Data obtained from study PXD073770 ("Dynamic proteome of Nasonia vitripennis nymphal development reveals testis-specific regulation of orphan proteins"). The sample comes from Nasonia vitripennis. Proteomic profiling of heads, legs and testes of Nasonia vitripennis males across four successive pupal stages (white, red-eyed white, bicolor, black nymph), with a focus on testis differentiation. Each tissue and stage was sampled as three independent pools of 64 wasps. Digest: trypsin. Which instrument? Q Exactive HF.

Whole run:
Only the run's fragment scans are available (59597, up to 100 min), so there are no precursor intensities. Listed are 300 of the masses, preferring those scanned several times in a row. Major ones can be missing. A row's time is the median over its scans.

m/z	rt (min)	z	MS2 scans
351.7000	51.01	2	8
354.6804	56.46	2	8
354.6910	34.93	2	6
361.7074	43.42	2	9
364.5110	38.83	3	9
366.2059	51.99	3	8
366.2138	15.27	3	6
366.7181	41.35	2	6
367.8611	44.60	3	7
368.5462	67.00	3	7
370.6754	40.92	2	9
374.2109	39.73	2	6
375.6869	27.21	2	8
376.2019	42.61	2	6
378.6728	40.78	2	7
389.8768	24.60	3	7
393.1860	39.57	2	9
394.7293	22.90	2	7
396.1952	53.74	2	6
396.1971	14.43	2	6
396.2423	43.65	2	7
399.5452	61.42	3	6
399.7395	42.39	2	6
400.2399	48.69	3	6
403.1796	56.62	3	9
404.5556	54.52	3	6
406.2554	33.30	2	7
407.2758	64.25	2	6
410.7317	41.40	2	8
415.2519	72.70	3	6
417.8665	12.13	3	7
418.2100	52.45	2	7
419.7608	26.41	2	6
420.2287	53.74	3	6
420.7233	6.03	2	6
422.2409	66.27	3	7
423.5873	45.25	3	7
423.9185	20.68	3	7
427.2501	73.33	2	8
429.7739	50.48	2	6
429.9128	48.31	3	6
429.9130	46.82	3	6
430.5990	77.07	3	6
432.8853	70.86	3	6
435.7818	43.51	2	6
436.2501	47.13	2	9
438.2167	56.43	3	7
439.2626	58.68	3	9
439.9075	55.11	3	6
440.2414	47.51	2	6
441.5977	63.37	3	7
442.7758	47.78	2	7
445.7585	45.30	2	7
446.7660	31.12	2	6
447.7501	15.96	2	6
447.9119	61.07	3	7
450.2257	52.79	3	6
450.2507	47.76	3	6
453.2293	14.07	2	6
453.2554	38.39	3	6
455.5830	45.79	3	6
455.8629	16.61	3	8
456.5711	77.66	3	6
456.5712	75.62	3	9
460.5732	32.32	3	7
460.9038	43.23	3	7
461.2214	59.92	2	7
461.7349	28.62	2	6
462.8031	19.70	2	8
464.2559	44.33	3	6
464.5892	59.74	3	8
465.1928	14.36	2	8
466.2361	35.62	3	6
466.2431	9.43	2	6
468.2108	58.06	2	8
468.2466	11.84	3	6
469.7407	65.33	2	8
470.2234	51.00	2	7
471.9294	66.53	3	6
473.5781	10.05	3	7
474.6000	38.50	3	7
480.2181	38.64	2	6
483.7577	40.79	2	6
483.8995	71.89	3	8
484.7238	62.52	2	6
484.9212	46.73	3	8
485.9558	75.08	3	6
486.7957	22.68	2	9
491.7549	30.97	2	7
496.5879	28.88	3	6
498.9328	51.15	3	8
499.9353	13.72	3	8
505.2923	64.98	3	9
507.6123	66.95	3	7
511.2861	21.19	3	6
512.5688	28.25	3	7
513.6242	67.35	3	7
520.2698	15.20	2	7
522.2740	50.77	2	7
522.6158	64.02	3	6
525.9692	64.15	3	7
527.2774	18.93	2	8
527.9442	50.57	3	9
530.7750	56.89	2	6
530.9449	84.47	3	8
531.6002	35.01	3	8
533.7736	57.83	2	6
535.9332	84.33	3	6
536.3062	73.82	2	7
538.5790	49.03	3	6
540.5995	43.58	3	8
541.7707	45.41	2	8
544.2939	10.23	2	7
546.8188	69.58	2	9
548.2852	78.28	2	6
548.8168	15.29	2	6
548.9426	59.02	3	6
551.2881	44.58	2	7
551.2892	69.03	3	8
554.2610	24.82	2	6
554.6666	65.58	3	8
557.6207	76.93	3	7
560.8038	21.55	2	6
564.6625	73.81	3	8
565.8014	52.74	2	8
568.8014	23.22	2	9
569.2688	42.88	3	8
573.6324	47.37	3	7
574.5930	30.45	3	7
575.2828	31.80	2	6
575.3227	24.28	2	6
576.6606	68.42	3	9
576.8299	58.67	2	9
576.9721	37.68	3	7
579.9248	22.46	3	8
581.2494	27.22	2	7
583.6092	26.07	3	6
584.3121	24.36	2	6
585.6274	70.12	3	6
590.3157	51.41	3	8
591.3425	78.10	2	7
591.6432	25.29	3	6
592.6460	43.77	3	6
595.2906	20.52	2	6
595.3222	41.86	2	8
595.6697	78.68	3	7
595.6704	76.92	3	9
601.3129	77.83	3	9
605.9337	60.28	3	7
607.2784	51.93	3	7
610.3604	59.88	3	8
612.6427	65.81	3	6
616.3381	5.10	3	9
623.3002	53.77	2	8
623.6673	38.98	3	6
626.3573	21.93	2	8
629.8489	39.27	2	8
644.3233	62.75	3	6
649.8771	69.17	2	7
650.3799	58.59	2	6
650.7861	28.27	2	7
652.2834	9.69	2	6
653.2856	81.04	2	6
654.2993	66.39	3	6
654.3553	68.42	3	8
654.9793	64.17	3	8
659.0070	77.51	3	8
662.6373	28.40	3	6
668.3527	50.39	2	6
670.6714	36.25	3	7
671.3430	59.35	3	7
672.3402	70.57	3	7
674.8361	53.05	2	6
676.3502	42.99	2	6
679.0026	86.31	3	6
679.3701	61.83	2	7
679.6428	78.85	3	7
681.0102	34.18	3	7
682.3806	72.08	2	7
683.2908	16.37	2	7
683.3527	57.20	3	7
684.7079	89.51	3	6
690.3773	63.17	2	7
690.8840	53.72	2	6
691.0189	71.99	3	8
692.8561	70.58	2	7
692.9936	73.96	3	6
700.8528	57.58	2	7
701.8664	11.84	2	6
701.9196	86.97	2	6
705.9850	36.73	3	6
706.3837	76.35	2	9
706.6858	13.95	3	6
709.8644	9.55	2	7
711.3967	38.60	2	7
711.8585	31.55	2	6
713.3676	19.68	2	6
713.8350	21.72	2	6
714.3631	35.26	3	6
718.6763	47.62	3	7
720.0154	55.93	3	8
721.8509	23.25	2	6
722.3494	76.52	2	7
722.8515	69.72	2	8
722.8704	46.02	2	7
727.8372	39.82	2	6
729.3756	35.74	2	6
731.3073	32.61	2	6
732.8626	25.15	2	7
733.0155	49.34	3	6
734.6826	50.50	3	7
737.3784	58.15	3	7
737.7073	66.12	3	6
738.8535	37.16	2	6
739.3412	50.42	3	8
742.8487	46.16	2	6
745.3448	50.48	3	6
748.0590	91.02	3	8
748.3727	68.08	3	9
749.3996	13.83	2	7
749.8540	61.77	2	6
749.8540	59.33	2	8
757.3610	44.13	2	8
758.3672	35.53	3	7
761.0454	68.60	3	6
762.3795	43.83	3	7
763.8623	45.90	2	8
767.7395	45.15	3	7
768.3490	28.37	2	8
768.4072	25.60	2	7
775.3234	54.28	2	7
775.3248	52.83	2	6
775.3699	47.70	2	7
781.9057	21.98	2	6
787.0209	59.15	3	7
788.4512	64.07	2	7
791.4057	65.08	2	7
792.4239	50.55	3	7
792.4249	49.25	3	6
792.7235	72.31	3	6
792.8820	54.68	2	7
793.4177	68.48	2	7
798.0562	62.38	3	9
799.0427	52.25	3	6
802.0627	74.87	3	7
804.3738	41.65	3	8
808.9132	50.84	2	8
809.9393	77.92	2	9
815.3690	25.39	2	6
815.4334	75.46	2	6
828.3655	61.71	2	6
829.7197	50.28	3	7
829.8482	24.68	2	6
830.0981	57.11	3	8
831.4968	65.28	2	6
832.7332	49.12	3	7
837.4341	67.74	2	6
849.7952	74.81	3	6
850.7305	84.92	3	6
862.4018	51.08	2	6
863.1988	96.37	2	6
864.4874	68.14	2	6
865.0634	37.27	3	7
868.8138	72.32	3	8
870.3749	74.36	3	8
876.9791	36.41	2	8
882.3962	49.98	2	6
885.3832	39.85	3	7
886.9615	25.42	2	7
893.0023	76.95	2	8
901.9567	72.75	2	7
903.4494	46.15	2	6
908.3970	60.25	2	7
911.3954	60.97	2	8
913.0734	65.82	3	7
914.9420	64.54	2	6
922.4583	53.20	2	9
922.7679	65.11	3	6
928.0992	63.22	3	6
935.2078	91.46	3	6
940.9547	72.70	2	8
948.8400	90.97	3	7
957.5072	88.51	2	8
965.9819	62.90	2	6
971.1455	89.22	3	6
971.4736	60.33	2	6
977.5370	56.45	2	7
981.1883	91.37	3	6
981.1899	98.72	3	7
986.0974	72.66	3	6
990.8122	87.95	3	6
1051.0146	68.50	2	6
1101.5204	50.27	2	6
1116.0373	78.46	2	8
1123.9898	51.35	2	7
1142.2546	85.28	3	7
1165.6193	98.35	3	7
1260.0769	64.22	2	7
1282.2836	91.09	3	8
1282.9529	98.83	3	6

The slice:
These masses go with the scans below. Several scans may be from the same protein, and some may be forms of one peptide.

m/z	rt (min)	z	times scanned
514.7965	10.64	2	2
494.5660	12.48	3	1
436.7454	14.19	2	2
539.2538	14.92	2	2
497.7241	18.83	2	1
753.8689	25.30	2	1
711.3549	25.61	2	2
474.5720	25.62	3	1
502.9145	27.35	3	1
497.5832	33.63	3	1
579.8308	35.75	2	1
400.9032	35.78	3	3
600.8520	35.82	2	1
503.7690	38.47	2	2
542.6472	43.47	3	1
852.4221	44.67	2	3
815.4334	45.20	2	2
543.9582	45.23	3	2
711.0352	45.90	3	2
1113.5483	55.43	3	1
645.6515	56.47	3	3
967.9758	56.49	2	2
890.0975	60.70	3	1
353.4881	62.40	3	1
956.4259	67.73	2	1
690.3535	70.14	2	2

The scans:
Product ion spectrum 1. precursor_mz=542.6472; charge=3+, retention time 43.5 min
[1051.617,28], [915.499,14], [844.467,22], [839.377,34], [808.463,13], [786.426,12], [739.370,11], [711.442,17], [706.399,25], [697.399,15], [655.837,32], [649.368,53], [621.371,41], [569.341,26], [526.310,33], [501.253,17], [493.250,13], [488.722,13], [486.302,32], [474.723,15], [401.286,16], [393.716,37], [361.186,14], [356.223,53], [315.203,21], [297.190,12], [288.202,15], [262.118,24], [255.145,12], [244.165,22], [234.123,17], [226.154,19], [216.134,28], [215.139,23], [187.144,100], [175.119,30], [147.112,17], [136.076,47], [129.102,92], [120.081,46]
Marked peaks: 147.112 = y1 +K | 244.165 = y2 +P | 711.442 = y6 | 356.223 = y6++ | 1051.617 = y9 +PKD | 526.310 = y9++ | 706.399 = y12++ +NFV | 215.139 = b2 +TL | 915.499 = b8 | 129.102 = y1-H2O | 226.154 = y2-H2O | 697.399 = y12-H2O++ | 187.144 = a2 | 234.123 = internal NF-CO | 262.118 = internal NF | 361.186 = internal NFV | 120.081 = imm. F
Peptide call: TLNFVPKDPKELPK
Match confidence: fairly high

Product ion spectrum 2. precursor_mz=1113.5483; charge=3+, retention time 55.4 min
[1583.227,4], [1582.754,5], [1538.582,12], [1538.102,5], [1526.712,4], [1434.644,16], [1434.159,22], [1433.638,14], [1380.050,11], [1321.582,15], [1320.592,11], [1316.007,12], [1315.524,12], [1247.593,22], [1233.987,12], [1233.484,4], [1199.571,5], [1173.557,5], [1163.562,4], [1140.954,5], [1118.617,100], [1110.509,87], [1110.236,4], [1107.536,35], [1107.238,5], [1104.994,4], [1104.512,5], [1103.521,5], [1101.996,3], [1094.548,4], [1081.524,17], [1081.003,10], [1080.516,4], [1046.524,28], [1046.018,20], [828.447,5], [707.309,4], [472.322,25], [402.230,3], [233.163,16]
Marked peaks: 472.322 = y4 | 1118.617 = y10 | 1046.018 = y18++ | 1103.521 = y19++ +D | 1247.593 = b12 | 1110.509 = b20++ | 1433.638 = b26++ | 1094.548 = y19-H2O++ | 1582.754 = y28-NH3++ | 1101.996 = b20-NH3++ | 1107.536 = precursor-NH3+++ | 1046.524 = y18++ 13C
Peptide call: GVAEANKGYLEDRRPSSNC(cam)DPYAVTDALIR with an M+1 precursor
Match confidence: low

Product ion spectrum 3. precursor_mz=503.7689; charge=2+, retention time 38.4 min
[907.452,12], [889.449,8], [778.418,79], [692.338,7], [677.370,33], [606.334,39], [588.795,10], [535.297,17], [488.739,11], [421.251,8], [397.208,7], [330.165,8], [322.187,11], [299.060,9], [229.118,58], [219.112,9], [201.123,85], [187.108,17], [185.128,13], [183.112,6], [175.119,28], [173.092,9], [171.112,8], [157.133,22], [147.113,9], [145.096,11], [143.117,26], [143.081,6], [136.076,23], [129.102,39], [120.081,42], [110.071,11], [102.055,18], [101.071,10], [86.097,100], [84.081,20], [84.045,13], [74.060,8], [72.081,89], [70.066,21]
Marked peaks: 175.119 = y1 +R | 322.187 = y2 +F | 421.251 = y3 +V | 535.297 = y4 +N | 606.334 = y5 +A | 677.370 = y6 +A | 778.418 = y7 +T | 907.452 = y8 +E | 229.118 = b2 +VE | 330.165 = b3 +T | 889.449 = y8-H2O | 201.123 = a2 | 143.081 = internal AA | 145.096 = internal TA-CO | 173.092 = internal TA | 72.081 = imm. V | 74.060 = imm. T | 84.045 = imm. E-H2O | 102.055 = imm. E | 120.081 = imm. F
Peptide call: VETAANVFR
Match confidence: high

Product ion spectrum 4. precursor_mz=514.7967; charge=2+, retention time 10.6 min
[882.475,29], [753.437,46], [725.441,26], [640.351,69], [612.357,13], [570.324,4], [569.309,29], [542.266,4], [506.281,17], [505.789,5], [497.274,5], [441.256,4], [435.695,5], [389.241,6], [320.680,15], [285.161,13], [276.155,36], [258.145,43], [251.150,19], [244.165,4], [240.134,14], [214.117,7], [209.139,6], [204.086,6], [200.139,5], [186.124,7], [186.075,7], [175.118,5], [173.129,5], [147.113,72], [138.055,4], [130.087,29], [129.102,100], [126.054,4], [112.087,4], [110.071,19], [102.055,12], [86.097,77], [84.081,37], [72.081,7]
Marked peaks: 147.113 = y1 +K | 276.155 = y2 +E | 389.241 = y3 +I | 441.256 = b5 | 569.309 = b6 +Q | 285.161 = b6++ | 640.351 = b7 +A | 320.680 = b7++ | 753.437 = b8 +I | 882.475 = b9 +E | 129.102 = y1-H2O | 130.087 = y1-NH3 | 258.145 = y2-H2O | 570.324 = y5-H2O | 612.357 = a7 | 725.441 = a8 | 505.789 = precursor-H2O++ | 506.281 = precursor-NH3++ | 214.117 = internal AAA | 84.081 = imm. K-NH3 | 86.097 = imm. L/I | 102.055 = imm. E | 112.087 = imm. R-NH3
Peptide call: RAAAAQAIEK
Match confidence: high

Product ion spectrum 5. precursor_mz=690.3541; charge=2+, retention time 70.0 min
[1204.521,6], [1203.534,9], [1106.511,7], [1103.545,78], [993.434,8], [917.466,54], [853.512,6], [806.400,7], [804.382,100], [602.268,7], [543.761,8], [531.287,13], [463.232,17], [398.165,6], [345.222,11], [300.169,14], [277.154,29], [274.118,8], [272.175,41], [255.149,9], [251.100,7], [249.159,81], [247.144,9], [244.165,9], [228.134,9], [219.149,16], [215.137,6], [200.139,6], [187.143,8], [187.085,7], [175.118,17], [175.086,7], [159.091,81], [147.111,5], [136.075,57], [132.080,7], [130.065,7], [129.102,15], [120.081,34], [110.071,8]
Marked peaks: 175.118 = y1 +R | 345.222 = y3 +GI | 531.287 = y5 +GE | 804.382 = y8 +DGT | 917.466 = y9 +I | 1103.545 = y10 +W | 277.154 = b2 +YI | 463.232 = b3 +W | 543.761 = y10-NH3++ | 249.159 = a2 | 272.175 = internal IW-CO | 300.169 = internal IW | 136.075 = imm. Y | 159.091 = imm. W
Peptide call: YIWIDGTGEGIR
Match confidence: high

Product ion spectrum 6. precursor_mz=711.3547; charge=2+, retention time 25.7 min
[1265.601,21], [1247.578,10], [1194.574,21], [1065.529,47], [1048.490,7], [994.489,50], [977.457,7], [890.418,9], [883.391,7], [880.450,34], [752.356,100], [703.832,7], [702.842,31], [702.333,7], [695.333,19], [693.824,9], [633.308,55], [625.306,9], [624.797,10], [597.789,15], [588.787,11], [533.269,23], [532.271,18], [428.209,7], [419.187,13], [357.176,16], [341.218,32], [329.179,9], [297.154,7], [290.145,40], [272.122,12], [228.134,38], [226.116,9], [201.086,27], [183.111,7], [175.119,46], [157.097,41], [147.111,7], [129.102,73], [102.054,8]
Marked peaks: 175.119 = y1 +R | 290.145 = y2 +D | 419.187 = y3 +E | 532.271 = y4 +L | 695.333 = y5 +Y | 752.356 = y6 +G | 880.450 = y7 +K | 994.489 = y8 +N | 1065.529 = y9 +A | 533.269 = y9++ | 1194.574 = y10 +E | 597.789 = y10++ | 1265.601 = y11 +A | 633.308 = y11++ | 157.097 = b2 +GV | 228.134 = b3 +A | 357.176 = b4 +E | 428.209 = b5 +A | 1247.578 = b12 | 977.457 = y8-NH3 | 588.787 = y10-H2O++ | 624.797 = y11-NH3++ | 129.102 = a2 | 329.179 = a4 | 702.842 = precursor-NH3++ | 201.086 = internal AE | 272.122 = internal AEA | 102.054 = imm. E
Peptide call: GVAEANKGYLEDR
Match confidence: high

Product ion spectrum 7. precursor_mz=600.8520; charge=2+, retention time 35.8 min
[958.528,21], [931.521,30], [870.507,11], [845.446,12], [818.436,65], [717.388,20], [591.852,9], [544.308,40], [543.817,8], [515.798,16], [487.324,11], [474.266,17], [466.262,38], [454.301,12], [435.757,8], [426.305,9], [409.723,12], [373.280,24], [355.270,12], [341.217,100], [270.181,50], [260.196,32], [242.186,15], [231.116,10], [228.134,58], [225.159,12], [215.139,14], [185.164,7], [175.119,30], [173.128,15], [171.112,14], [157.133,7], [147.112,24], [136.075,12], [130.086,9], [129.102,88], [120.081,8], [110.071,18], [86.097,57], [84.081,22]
Marked peaks: 175.119 = y1 +R | 474.266 = y4 +GIE | 717.388 = y6 +DK | 818.436 = y7 +T | 409.723 = y7++ | 931.521 = y8 +I | 466.262 = y8++ | 515.798 = y9++ +V | 544.308 = y10++ +G | 171.112 = b2 +LG | 270.181 = b3 +V | 242.186 = a3 | 215.139 = internal IT | 84.081 = imm. K-NH3 | 86.097 = imm. L/I
Peptide call: LGVITDKGIER
Match confidence: high

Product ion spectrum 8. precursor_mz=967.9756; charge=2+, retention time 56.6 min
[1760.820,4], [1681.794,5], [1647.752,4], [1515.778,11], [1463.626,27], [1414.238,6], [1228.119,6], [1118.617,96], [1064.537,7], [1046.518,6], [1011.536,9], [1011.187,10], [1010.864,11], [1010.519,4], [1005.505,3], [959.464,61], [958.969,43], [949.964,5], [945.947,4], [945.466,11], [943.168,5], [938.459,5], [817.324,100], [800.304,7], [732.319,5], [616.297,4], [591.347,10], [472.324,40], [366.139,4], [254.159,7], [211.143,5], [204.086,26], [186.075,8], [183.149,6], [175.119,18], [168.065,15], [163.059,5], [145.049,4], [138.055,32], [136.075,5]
Marked peaks: 175.119 = y1 +R | 472.324 = y4 +ALI | 1118.617 = y10 | 1681.794 = y15 | 254.159 = b2 +RP | 817.324 = b7 | 1463.626 = b13 | 732.319 = b13++ | 1647.752 = b15 +AL | 1760.820 = b16 +I | 800.304 = b7-NH3 | 958.969 = precursor-H2O++ | 959.464 = precursor-NH3++ | 136.075 = imm. Y
Peptide call: RPSSNC(cam)DPYAVTDALIR
Match confidence: fairly high

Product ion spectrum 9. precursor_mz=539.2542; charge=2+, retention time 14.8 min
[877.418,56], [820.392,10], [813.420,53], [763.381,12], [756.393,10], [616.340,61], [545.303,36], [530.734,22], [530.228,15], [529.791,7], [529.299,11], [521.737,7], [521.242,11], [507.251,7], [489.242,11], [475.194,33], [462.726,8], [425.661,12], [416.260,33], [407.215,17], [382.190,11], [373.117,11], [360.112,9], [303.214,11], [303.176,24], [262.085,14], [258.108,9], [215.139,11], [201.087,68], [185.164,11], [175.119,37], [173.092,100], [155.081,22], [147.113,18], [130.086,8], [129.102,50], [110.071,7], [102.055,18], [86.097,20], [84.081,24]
Marked peaks: 175.119 = y1 +R | 303.176 = y2 +Q | 416.260 = y3 +I | 545.303 = y4 +E | 616.340 = y5 +A | 763.381 = y6 +M(ox) | 382.190 = y6++ | 820.392 = y7 +G | 877.418 = y8 +G | 201.087 = b2 +AE | 258.108 = b3 +G | 756.393 = y7-CH4SO | 813.420 = y8-CH4SO | 173.092 = a2 | 507.251 = precursor-CH4SO++ | 530.734 = precursor-NH3++ | 262.085 = internal GGM(ox) | 86.097 = imm. L/I | 102.055 = imm. E
Peptide call: AEGGM(ox)AEIQR
Match confidence: high

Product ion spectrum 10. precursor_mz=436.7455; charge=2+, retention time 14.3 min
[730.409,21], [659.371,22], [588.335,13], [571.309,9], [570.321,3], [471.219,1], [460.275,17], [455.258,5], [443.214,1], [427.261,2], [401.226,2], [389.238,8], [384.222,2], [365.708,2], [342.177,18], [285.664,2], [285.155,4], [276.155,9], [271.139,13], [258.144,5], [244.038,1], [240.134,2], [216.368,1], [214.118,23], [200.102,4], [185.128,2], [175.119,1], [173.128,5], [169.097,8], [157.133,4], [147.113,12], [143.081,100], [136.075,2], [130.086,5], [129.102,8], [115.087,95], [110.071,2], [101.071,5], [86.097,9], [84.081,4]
Against scan 4, the neutral mass is about 156.10 Da lighter. The peaks in common include that scan's y1, y2 and y3. Moved by the same mass: scan 4's b5 to 285.155 (b4 here).
Marked peaks: 147.113 = y1 +K | 276.155 = y2 +E | 389.238 = y3 +I | 460.275 = y4 +A | 588.335 = y5 +Q | 659.371 = y6 +A | 730.409 = y7 +A | 365.708 = y7++ | 401.226 = y8++ +A | 143.081 = b2 +AA | 214.118 = b3 +A | 285.155 = b4 +A | 129.102 = y1-H2O | 130.086 = y1-NH3 | 258.144 = y2-H2O | 570.321 = y5-H2O | 571.309 = y5-NH3 | 285.664 = y5-H2O++ | 115.087 = a2 | 157.133 = internal AI-CO | 185.128 = internal AI | 200.102 = internal AQ | 271.139 = internal AAQ | 342.177 = internal AAAQ | 384.222 = internal AQAI | 84.081 = imm. K-NH3 | 86.097 = imm. L/I | 101.071 = imm. Q
Peptide call: AAAAQAIEK
Match confidence: high

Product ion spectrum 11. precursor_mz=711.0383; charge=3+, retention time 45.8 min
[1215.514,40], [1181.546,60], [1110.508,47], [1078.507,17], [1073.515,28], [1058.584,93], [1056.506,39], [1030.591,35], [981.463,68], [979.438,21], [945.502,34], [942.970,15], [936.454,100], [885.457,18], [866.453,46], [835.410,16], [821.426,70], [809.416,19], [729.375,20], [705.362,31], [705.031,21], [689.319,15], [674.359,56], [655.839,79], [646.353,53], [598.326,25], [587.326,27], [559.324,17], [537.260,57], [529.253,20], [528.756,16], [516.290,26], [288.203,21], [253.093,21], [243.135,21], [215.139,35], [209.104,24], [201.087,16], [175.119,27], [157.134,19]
Marked peaks: 175.119 = y1 +R | 516.290 = y5 | 587.326 = y6 +A | 674.359 = y7 +S | 821.426 = y8 +F | 936.454 = y9 +D | 1073.515 = y10 +H | 537.260 = y10++ | 215.139 = b2 +LT | 945.502 = b9 | 1058.584 = b10 +I | 598.326 = b11++ +H | 655.839 = b12++ +D | 729.375 = b13++ +F | 1030.591 = a10 | 705.031 = precursor-H2O+++ | 705.362 = precursor-NH3+++ | 243.135 = internal LE | 253.093 = internal HD
Peptide call: LTGRLETSSIHDFSAGVANR
Match confidence: fairly high

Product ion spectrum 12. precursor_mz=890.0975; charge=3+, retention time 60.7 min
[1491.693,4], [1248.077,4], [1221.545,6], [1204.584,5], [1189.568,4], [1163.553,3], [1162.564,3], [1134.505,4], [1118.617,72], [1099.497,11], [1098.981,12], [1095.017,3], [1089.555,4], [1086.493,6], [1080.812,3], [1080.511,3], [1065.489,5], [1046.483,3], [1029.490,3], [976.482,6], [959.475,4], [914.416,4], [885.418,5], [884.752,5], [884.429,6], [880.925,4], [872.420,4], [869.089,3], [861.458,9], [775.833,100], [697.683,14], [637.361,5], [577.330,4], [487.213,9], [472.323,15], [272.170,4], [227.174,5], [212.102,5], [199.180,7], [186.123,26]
Relative to scan 8, this peptide measures about 733.33 Da heavier. Shared peaks include scan 8's y4 and y10. Shifted by that mass, divided by the ion's charge: that scan's b13++ to 1098.981 (b19++ here).
Marked peaks: 472.323 = y4 | 1118.617 = y10 | 775.833 = b13++ | 1098.981 = b19++ | 1134.505 = b20++ +A | 1095.017 = y19-NH3++ | 199.180 = internal LI-CO | 227.174 = internal LI
Peptide call: GYLEDRRPSSNC(cam)DPYAVTDALIR
Match confidence: low

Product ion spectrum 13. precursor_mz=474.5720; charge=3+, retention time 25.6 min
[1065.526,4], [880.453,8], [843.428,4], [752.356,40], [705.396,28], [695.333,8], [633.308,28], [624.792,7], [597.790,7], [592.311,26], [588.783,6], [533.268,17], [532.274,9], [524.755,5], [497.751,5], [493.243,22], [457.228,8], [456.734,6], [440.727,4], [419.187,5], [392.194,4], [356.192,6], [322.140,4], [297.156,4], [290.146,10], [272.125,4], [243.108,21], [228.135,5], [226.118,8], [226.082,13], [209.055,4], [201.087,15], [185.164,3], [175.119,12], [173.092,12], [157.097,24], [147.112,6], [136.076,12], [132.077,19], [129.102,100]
The same neutral mass as scan 6, in a different charge state and at about the same time. The peaks in common include scan 6's y4, y5, y6, y7, y9, y9++, y10++ and y11++.
Marked peaks: 175.119 = y1 +R | 290.146 = y2 +D | 419.187 = y3 +E | 532.274 = y4 +L | 695.333 = y5 +Y | 752.356 = y6 +G | 880.453 = y7 +K | 440.727 = y7++ | 497.751 = y8++ +N | 1065.526 = y9 +A | 533.268 = y9++ | 597.790 = y10++ +E | 633.308 = y11++ +A | 157.097 = b2 +GV | 228.135 = b3 +A | 524.755 = y9-NH3++ | 588.783 = y10-H2O++ | 624.792 = y11-NH3++ | 129.102 = a2 | 173.092 = internal AE-CO | 201.087 = internal AE | 272.125 = internal AEA | 136.076 = imm. Y
Peptide call: GVAEANKGYLEDR
Match confidence: high
Another precursor seems to contribute: NQLVTNMK [z=2] - 147.112 = y1 | 243.108 = b2 | 356.192 = b3 | 392.194 = y3 | 493.243 = y4 | 592.311 = y5 | 705.396 = y6

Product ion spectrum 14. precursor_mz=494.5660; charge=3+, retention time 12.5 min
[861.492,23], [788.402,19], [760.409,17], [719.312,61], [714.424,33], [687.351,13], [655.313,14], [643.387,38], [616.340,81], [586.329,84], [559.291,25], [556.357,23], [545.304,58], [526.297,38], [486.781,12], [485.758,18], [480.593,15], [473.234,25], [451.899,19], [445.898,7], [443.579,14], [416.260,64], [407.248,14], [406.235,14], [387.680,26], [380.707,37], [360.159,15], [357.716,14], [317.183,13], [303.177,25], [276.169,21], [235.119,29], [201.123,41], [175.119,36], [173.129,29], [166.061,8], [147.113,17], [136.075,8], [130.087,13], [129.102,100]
Compared with scan 9, the neutral mass is about 404.18 Da heavier. Recurring here: that scan's y1, y2, y3, y4 and y5.
Marked peaks: 175.119 = y1 +R | 303.177 = y2 +Q | 416.260 = y3 +I | 545.304 = y4 +E | 616.340 = y5 +A | 719.312 = b7 | 360.159 = b7++ | 655.313 = b7-CH4SO | 473.234 = precursor-CH4SO+++
Peptide call: TM(ox)RAEGGM(ox)AEIQR
Match confidence: high

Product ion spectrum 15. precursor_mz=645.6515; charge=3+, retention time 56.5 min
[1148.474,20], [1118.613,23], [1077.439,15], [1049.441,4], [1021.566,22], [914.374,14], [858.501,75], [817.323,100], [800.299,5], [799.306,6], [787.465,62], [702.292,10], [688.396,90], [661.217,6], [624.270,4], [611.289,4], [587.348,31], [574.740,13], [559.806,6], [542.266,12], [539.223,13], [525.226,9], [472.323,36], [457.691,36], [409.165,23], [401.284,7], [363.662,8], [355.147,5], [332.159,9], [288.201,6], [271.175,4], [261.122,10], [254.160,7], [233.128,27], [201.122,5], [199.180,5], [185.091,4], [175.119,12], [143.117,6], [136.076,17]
The same neutral mass as scan 8, at another charge and at about the same time. Recurring here: that scan's b2, b7, y1, y4 and y10.
Marked peaks: 175.119 = y1 +R | 288.201 = y2 +I | 401.284 = y3 +L | 472.323 = y4 +A | 587.348 = y5 +D | 688.396 = y6 +T | 787.465 = y7 +V | 858.501 = y8 +A | 1021.566 = y9 +Y | 1118.613 = y10 +P | 559.806 = y10++ | 254.160 = b2 +RP | 542.266 = b5 +SSN | 702.292 = b6 +C(cam) | 817.323 = b7 +D | 409.165 = b7++ | 914.374 = b8 +P | 457.691 = b8++ | 1077.439 = b9 +Y | 539.223 = b9++ | 1148.474 = b10 +A | 574.740 = b10++ | 624.270 = b11++ +V | 271.175 = y2-NH3 | 799.306 = b7-H2O | 800.299 = b7-NH3 | 1049.441 = a9 | 185.091 = internal PS | 201.122 = internal VT | 233.128 = internal PY-CO | 261.122 = internal PY | 332.159 = internal PYA | 136.076 = imm. Y
Peptide call: RPSSNC(cam)DPYAVTDALIR
Match confidence: high

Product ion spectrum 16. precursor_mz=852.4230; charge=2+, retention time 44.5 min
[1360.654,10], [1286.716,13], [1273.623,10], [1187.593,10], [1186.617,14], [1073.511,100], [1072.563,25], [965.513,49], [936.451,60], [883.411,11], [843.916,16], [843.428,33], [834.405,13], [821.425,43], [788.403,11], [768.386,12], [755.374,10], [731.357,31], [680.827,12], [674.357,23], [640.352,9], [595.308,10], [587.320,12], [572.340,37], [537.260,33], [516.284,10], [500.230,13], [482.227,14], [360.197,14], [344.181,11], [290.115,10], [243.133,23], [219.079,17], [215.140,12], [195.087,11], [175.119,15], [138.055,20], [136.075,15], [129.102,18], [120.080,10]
Relative to scan 11, this peptide measures about 427.26 Da lighter. Recurring here: scan 11's y1, y5, y6, y7, y8, y9, y10 and y10++.
Marked peaks: 175.119 = y1 +R | 360.197 = y3 +AN | 516.284 = y5 +GV | 587.320 = y6 +A | 674.357 = y7 +S | 821.425 = y8 +F | 936.451 = y9 +D | 1073.511 = y10 +H | 537.260 = y10++ | 1273.623 = y12 +SI | 1360.654 = y13 +S | 680.827 = y13++ | 731.357 = y14++ +T | 243.133 = b2 +LE | 344.181 = b3 +T | 768.386 = b7 | 883.411 = b8 +D | 500.230 = b5-H2O | 215.140 = a2 | 120.080 = imm. F
Peptide call: LETSSIHDFSAGVANR
Match confidence: high

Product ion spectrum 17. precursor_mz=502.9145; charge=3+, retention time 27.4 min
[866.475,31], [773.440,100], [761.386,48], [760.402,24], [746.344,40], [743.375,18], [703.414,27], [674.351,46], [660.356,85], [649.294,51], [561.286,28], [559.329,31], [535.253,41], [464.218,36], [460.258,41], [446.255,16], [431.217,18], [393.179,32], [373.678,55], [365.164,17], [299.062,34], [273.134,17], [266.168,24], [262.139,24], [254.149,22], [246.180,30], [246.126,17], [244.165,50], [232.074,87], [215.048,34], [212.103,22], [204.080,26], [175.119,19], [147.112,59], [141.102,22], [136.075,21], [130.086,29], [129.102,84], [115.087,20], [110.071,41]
Marked peaks: 147.112 = y1 +K | 262.139 = y2 +D | 393.179 = y3 +M | 464.218 = y4 +A | 535.253 = y5 +A | 649.294 = y6 +N | 746.344 = y7 +P | 373.678 = y7++ | 460.258 = b4 | 559.329 = b5 +V | 674.351 = b6 +D | 761.386 = b7 +S | 129.102 = y1-H2O | 130.086 = y1-NH3 | 365.164 = y7-NH3++ | 743.375 = b7-H2O
Peptide call: KAM(ox)LVDSPNAAMDK
Match confidence: high

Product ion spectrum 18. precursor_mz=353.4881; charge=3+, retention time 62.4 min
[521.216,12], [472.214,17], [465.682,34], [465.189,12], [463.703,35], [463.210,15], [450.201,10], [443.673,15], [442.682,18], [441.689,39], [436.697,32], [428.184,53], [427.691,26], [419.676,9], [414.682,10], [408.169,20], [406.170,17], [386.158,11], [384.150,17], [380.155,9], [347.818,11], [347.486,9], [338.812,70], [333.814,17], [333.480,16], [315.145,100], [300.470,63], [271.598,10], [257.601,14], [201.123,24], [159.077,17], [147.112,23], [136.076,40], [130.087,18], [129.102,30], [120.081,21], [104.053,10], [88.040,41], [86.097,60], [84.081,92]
Marked peaks: none
Peptide call: none found

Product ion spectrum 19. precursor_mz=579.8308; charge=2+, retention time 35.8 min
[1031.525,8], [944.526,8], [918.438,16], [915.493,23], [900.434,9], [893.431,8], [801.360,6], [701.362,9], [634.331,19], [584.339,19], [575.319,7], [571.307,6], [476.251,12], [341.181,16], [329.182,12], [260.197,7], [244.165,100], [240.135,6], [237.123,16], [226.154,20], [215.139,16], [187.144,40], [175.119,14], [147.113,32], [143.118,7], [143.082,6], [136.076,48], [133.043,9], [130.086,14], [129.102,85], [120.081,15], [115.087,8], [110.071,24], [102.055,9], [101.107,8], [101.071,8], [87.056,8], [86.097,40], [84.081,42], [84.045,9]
Compared with scan 1, the neutral mass is about 467.27 Da lighter. The peaks in common include that scan's b2, b8, y1 and y2. Moved by the same mass: that scan's y9 to 584.339 (y5 here).
Marked peaks: 147.113 = y1 +K | 244.165 = y2 +P | 584.339 = y5 +PKD | 944.526 = y8 +NFV | 215.139 = b2 +TL | 329.182 = b3 +N | 476.251 = b4 +F | 575.319 = b5 +V | 915.493 = b8 +PKD | 129.102 = y1-H2O | 130.086 = y1-NH3 | 226.154 = y2-H2O | 341.181 = y3-H2O | 187.144 = a2 | 84.081 = imm. K-NH3 | 86.097 = imm. L/I | 87.056 = imm. N | 101.107 = imm. K | 120.081 = imm. F
Peptide call: TLNFVPKDPK
Match confidence: high

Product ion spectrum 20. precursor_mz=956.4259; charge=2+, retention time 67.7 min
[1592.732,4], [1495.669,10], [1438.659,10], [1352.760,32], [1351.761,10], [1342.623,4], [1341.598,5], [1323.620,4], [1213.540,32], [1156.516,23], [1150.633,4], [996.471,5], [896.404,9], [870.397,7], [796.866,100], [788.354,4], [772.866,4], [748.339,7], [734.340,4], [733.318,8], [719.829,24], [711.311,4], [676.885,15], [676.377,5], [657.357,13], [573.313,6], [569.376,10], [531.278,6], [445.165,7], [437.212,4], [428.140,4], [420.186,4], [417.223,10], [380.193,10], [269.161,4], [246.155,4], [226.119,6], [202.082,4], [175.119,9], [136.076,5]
Marked peaks: 175.119 = y1 +R | 417.223 = y4 +GAN | 573.313 = y6 +GV | 896.404 = y8 +YC(cam) | 1156.516 = y10 +PY | 1213.540 = y11 +G | 1341.598 = y12 +Q | 1438.659 = y13 +P | 719.829 = y13++ | 1495.669 = y14 +G | 748.339 = y14++ | 1592.732 = y15 +P | 796.866 = y15++ | 870.397 = y16++ +F | 711.311 = y13-NH3++ | 788.354 = y15-NH3++ | 226.119 = internal PQ | 380.193 = internal PGPQ | 437.212 = internal PGPQG | 136.076 = imm. Y
Peptide call: N(deam)GFPGPQGPYYC(cam)GVGANR
Match confidence: fairly high

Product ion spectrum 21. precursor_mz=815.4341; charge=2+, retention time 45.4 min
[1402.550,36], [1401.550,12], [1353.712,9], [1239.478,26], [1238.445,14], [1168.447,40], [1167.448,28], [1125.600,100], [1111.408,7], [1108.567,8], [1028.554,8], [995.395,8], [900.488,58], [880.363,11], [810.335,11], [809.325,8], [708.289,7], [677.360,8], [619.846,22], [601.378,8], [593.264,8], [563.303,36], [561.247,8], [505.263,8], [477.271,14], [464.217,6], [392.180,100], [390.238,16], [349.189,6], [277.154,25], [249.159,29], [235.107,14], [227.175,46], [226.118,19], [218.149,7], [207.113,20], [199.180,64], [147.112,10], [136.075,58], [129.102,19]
Marked peaks: 147.112 = y1 +K | 218.149 = y2 +A | 601.378 = y5 +RVQ | 900.488 = y8 +PSD | 1028.554 = y9 +Q | 1125.600 = y10 +P | 563.303 = y10++ | 619.846 = y11++ +L | 1353.712 = y12 +D | 677.360 = y12++ | 277.154 = b2 +YL | 392.180 = b3 +D | 505.263 = b4 +L | 129.102 = y1-H2O | 1108.567 = y10-NH3 | 249.159 = a2 | 477.271 = a4 | 226.118 = internal PQ | 136.075 = imm. Y
Peptide call: YLDLPQPSDRVQAK
Match confidence: high
Another precursor seems to contribute: IIYAGDDATDEDAMK [z=2] - 227.175 = b2 | 349.189 = y3 | 390.238 = b3 | 464.217 = y4 | 708.289 = y6 | 995.395 = y9 | 1167.448 = y11 | 1401.550 = y13

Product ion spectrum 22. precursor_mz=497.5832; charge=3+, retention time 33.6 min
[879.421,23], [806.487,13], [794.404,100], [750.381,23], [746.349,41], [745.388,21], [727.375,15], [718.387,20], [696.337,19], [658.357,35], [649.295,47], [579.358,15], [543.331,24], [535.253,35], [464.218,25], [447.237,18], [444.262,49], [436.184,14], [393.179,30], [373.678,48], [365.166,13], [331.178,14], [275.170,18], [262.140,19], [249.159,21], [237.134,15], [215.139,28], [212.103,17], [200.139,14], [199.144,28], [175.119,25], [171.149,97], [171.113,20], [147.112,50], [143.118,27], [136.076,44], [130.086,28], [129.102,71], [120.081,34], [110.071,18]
Compared with scan 17, this peptide measures about 15.99 Da lighter. Shared peaks include scan 17's y1, y2, y3, y4, y5, y6, y7 and y7++. Moved by the same mass: that scan's b4 to 444.262, b5 to 543.331, b6 to 658.357, b7 to 745.388.
Marked peaks: 147.112 = y1 +K | 262.140 = y2 +D | 393.179 = y3 +M | 464.218 = y4 +A | 535.253 = y5 +A | 649.295 = y6 +N | 746.349 = y7 +P | 373.678 = y7++ | 200.139 = b2 +KA | 331.178 = b3 +M | 444.262 = b4 +L | 543.331 = b5 +V | 658.357 = b6 +D | 745.388 = b7 +S | 129.102 = y1-H2O | 130.086 = y1-NH3 | 365.166 = y7-NH3++ | 727.375 = b7-H2O | 212.103 = internal PN
Peptide call: KAMLVDSPNAAMDK
Match confidence: high

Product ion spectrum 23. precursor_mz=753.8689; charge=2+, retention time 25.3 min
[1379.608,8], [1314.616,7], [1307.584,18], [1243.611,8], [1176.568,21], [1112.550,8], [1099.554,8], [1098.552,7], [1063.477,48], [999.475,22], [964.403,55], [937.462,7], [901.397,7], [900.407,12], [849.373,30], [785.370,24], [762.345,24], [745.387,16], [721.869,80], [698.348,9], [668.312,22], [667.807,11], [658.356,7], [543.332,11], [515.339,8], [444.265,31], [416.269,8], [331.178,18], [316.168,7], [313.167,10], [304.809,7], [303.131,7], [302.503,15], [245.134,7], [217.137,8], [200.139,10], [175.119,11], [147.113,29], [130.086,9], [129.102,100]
Against scan 22, the neutral mass is about 16.00 Da heavier. Shared peaks include that scan's b2, b3, b4, b5, b6, b7 and y1. Shifted by that mass: scan 22's y7 to 762.345.
Marked peaks: 147.113 = y1 +K | 762.345 = y7 | 849.373 = y8 +S | 964.403 = y9 +D | 1063.477 = y10 +V | 1176.568 = y11 +L | 1307.584 = y12 +M | 200.139 = b2 +KA | 331.178 = b3 +M | 444.265 = b4 +L | 543.332 = b5 +V | 658.356 = b6 +D | 745.387 = b7 +S | 1098.552 = b11 | 129.102 = y1-H2O | 130.086 = y1-NH3 | 698.348 = y7-CH4SO | 900.407 = y9-CH4SO | 999.475 = y10-CH4SO | 1112.550 = y11-CH4SO | 313.167 = b3-H2O | 416.269 = a4 | 515.339 = a5 | 721.869 = precursor-CH4SO++ | 217.137 = internal ML-CO | 245.134 = internal ML | 316.168 = internal AML | 1099.554 = b11 13C
Peptide call: KAMLVDSPNAAM(ox)DK
Match confidence: high

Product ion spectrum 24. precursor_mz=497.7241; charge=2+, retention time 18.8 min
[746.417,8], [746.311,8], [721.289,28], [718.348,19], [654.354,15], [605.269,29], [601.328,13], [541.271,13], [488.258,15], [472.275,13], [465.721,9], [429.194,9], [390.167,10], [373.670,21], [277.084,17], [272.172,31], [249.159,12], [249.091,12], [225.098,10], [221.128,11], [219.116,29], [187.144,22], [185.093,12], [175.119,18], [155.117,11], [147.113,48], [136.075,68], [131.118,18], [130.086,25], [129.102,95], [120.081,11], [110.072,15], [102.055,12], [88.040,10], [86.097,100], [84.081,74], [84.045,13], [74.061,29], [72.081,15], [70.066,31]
Marked peaks: 175.119 = y1 +R | 272.172 = y2 +P | 605.269 = y5 +GM(ox)E | 718.348 = y6 +L | 277.084 = b2 +M(ox)E | 390.167 = b3 +L | 541.271 = y5-CH4SO | 654.354 = y6-CH4SO | 249.091 = a2 | 465.721 = precursor-CH4SO++ | 70.066 = imm. P | 84.045 = imm. E-H2O | 86.097 = imm. L/I | 102.055 = imm. E
Peptide call: M(ox)ELGM(ox)EPR
Match confidence: fairly high

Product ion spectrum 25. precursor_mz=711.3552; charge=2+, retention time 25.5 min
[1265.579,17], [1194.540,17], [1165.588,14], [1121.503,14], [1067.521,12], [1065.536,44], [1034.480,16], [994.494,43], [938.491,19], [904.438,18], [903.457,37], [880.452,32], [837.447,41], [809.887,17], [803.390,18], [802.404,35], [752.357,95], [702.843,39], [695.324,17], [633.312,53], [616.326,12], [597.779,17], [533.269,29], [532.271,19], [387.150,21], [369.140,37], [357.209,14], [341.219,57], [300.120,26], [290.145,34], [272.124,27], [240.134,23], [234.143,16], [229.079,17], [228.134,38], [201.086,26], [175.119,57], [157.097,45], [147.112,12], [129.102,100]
The same precursor as scan 6 and at about the same time. Shared peaks include scan 6's y2, y4, y6, y7, y8, y9, y9++ and y11++.
Marked peaks: 175.119 = y1 +R | 290.145 = y2 +D | 532.271 = y4 +LE | 752.357 = y6 +GY | 880.452 = y7 +K | 994.494 = y8 +N | 1065.536 = y9 +A | 533.269 = y9++ | 633.312 = y11++ +AE | 157.097 = b2 +GV | 228.134 = b3 +A | 129.102 = a2 | 702.843 = precursor-NH3++ | 201.086 = internal AE | 272.124 = internal AEA
Peptide call: GVAEANKGYLEDR
Match confidence: high

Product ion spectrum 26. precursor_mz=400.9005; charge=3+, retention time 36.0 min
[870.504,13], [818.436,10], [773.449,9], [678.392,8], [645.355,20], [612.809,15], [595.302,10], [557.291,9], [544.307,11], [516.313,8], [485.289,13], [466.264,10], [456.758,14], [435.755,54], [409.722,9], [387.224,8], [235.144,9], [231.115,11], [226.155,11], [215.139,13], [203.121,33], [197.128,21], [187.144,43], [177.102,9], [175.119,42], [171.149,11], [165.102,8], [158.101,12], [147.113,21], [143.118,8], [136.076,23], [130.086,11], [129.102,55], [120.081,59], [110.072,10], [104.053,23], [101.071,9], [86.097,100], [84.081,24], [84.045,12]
Marked peaks: 175.119 = y1 +R | 516.313 = y4 +EVI | 645.355 = y5 +E | 773.449 = y6 +K | 387.224 = y6++ | 870.504 = y7 +P | 435.755 = y7++ | 485.289 = y8++ +V | 231.115 = b2 +MV | 203.121 = a2 | 197.128 = internal VP | 226.155 = internal PK | 84.045 = imm. E-H2O | 84.081 = imm. K-NH3 | 86.097 = imm. L/I | 104.053 = imm. M
Peptide call: MVVPKEEVIR with an M+1 precursor
Match confidence: fairly high

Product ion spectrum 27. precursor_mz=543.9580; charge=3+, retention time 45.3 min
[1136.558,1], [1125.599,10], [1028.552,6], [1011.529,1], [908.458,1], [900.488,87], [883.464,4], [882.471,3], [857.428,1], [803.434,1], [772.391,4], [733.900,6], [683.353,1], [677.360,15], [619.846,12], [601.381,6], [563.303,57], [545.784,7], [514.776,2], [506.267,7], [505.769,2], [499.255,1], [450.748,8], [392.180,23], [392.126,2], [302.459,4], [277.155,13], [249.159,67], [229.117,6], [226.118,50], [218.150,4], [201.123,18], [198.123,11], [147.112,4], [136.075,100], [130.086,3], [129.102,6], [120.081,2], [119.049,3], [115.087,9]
Same neutral mass as scan 21, at another charge and at about the same time. Recurring here: scan 21's y2, y5, y8, y9, y10, y10++, y11++ and y12++.
Marked peaks: 147.112 = y1 +K | 218.150 = y2 +A | 601.381 = y5 +RVQ | 803.434 = y7 +SD | 900.488 = y8 +P | 450.748 = y8++ | 1028.552 = y9 +Q | 514.776 = y9++ | 1125.599 = y10 +P | 563.303 = y10++ | 619.846 = y11++ +L | 677.360 = y12++ +D | 733.900 = y13++ +L | 277.155 = b2 +YL | 392.180 = b3 +D | 129.102 = y1-H2O | 130.086 = y1-NH3 | 201.123 = y2-NH3 | 882.471 = y8-H2O | 883.464 = y8-NH3 | 1011.529 = y9-NH3 | 505.769 = y9-H2O++ | 506.267 = y9-NH3++ | 249.159 = a2 | 198.123 = internal PQ-CO | 226.118 = internal PQ | 229.117 = internal LD | 136.075 = imm. Y
Peptide call: YLDLPQPSDRVQAK
Match confidence: high

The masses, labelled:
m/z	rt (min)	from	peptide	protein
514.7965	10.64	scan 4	RAAAAQAIEK	Glutamine synthetase (A0A7M7T9S9)
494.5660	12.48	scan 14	TM(ox)RAEGGM(ox)AEIQR	Glutamine synthetase (A0A7M7T9S9)
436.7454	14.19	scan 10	AAAAQAIEK	Glutamine synthetase (A0A7M7T9S9)
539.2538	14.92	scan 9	AEGGM(ox)AEIQR	Glutamine synthetase (A0A7M7T9S9)
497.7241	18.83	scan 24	M(ox)ELGM(ox)EPR	proteasome endopeptidase complex (A0A7M7LLJ9)
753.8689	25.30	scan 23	KAMLVDSPNAAM(ox)DK	Glutamine synthetase (A0A7M7T9S9)
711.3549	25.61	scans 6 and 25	GVAEANKGYLEDR	Glutamine synthetase (A0A7M7T9S9)
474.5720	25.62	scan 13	GVAEANKGYLEDR	Glutamine synthetase (A0A7M7T9S9)
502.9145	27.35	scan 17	KAM(ox)LVDSPNAAMDK	Glutamine synthetase (A0A7M7T9S9)
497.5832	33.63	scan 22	KAMLVDSPNAAMDK	Glutamine synthetase (A0A7M7T9S9)
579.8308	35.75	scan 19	TLNFVPKDPK	Glutamine synthetase (A0A7M7T9S9)
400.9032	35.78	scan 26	MVVPKEEVIR with an M+1 precursor	-
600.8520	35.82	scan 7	LGVITDKGIER	proteasome endopeptidase complex (A0A7M7LLJ9)
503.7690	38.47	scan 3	VETAANVFR	proteasome endopeptidase complex (A0A7M7LLJ9)
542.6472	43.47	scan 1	TLNFVPKDPKELPK	Glutamine synthetase (A0A7M7T9S9)
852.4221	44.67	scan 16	LETSSIHDFSAGVANR	Glutamine synthetase (A0A7M7T9S9)
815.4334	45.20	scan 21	YLDLPQPSDRVQAK	Glutamine synthetase (A0A7M7T9S9)
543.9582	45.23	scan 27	YLDLPQPSDRVQAK	Glutamine synthetase (A0A7M7T9S9)
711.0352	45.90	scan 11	LTGRLETSSIHDFSAGVANR	Glutamine synthetase (A0A7M7T9S9)
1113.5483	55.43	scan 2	GVAEANKGYLEDRRPSSNC(cam)DPYAVTDALIR with an M+1 precursor (uncertain)	Glutamine synthetase (A0A7M7T9S9), if the peptide is right
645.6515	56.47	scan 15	RPSSNC(cam)DPYAVTDALIR	Glutamine synthetase (A0A7M7T9S9)
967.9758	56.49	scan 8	RPSSNC(cam)DPYAVTDALIR	Glutamine synthetase (A0A7M7T9S9)
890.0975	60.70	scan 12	GYLEDRRPSSNC(cam)DPYAVTDALIR (uncertain)	Glutamine synthetase (A0A7M7T9S9), if the peptide is right
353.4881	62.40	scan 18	unknown	-
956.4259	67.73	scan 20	N(deam)GFPGPQGPYYC(cam)GVGANR	Glutamine synthetase (A0A7M7T9S9)
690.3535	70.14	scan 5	YIWIDGTGEGIR	Glutamine synthetase (A0A7M7T9S9)

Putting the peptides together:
- Scans 1, 4, 5, 6, 8, 9, 10, 11, 13, 14, 15, 16, 17, 19, 20, 21, 22, 23, 25 and 27: 14 peptides of Glutamine synthetase (A0A7M7T9S9). These scans cover residues 41-54, 60-85, 90-103, 158-167, 196-213, 304-316, 344-363 and 372-401 of its 407 residues. Scans 2 and 12 may belong here too.
- Scans 3, 7 and 24: 3 peptides of proteasome endopeptidase complex (100120560, A0A7M7LLJ9). These scans cover residues 99-115 and 207-217 of its 231 residues.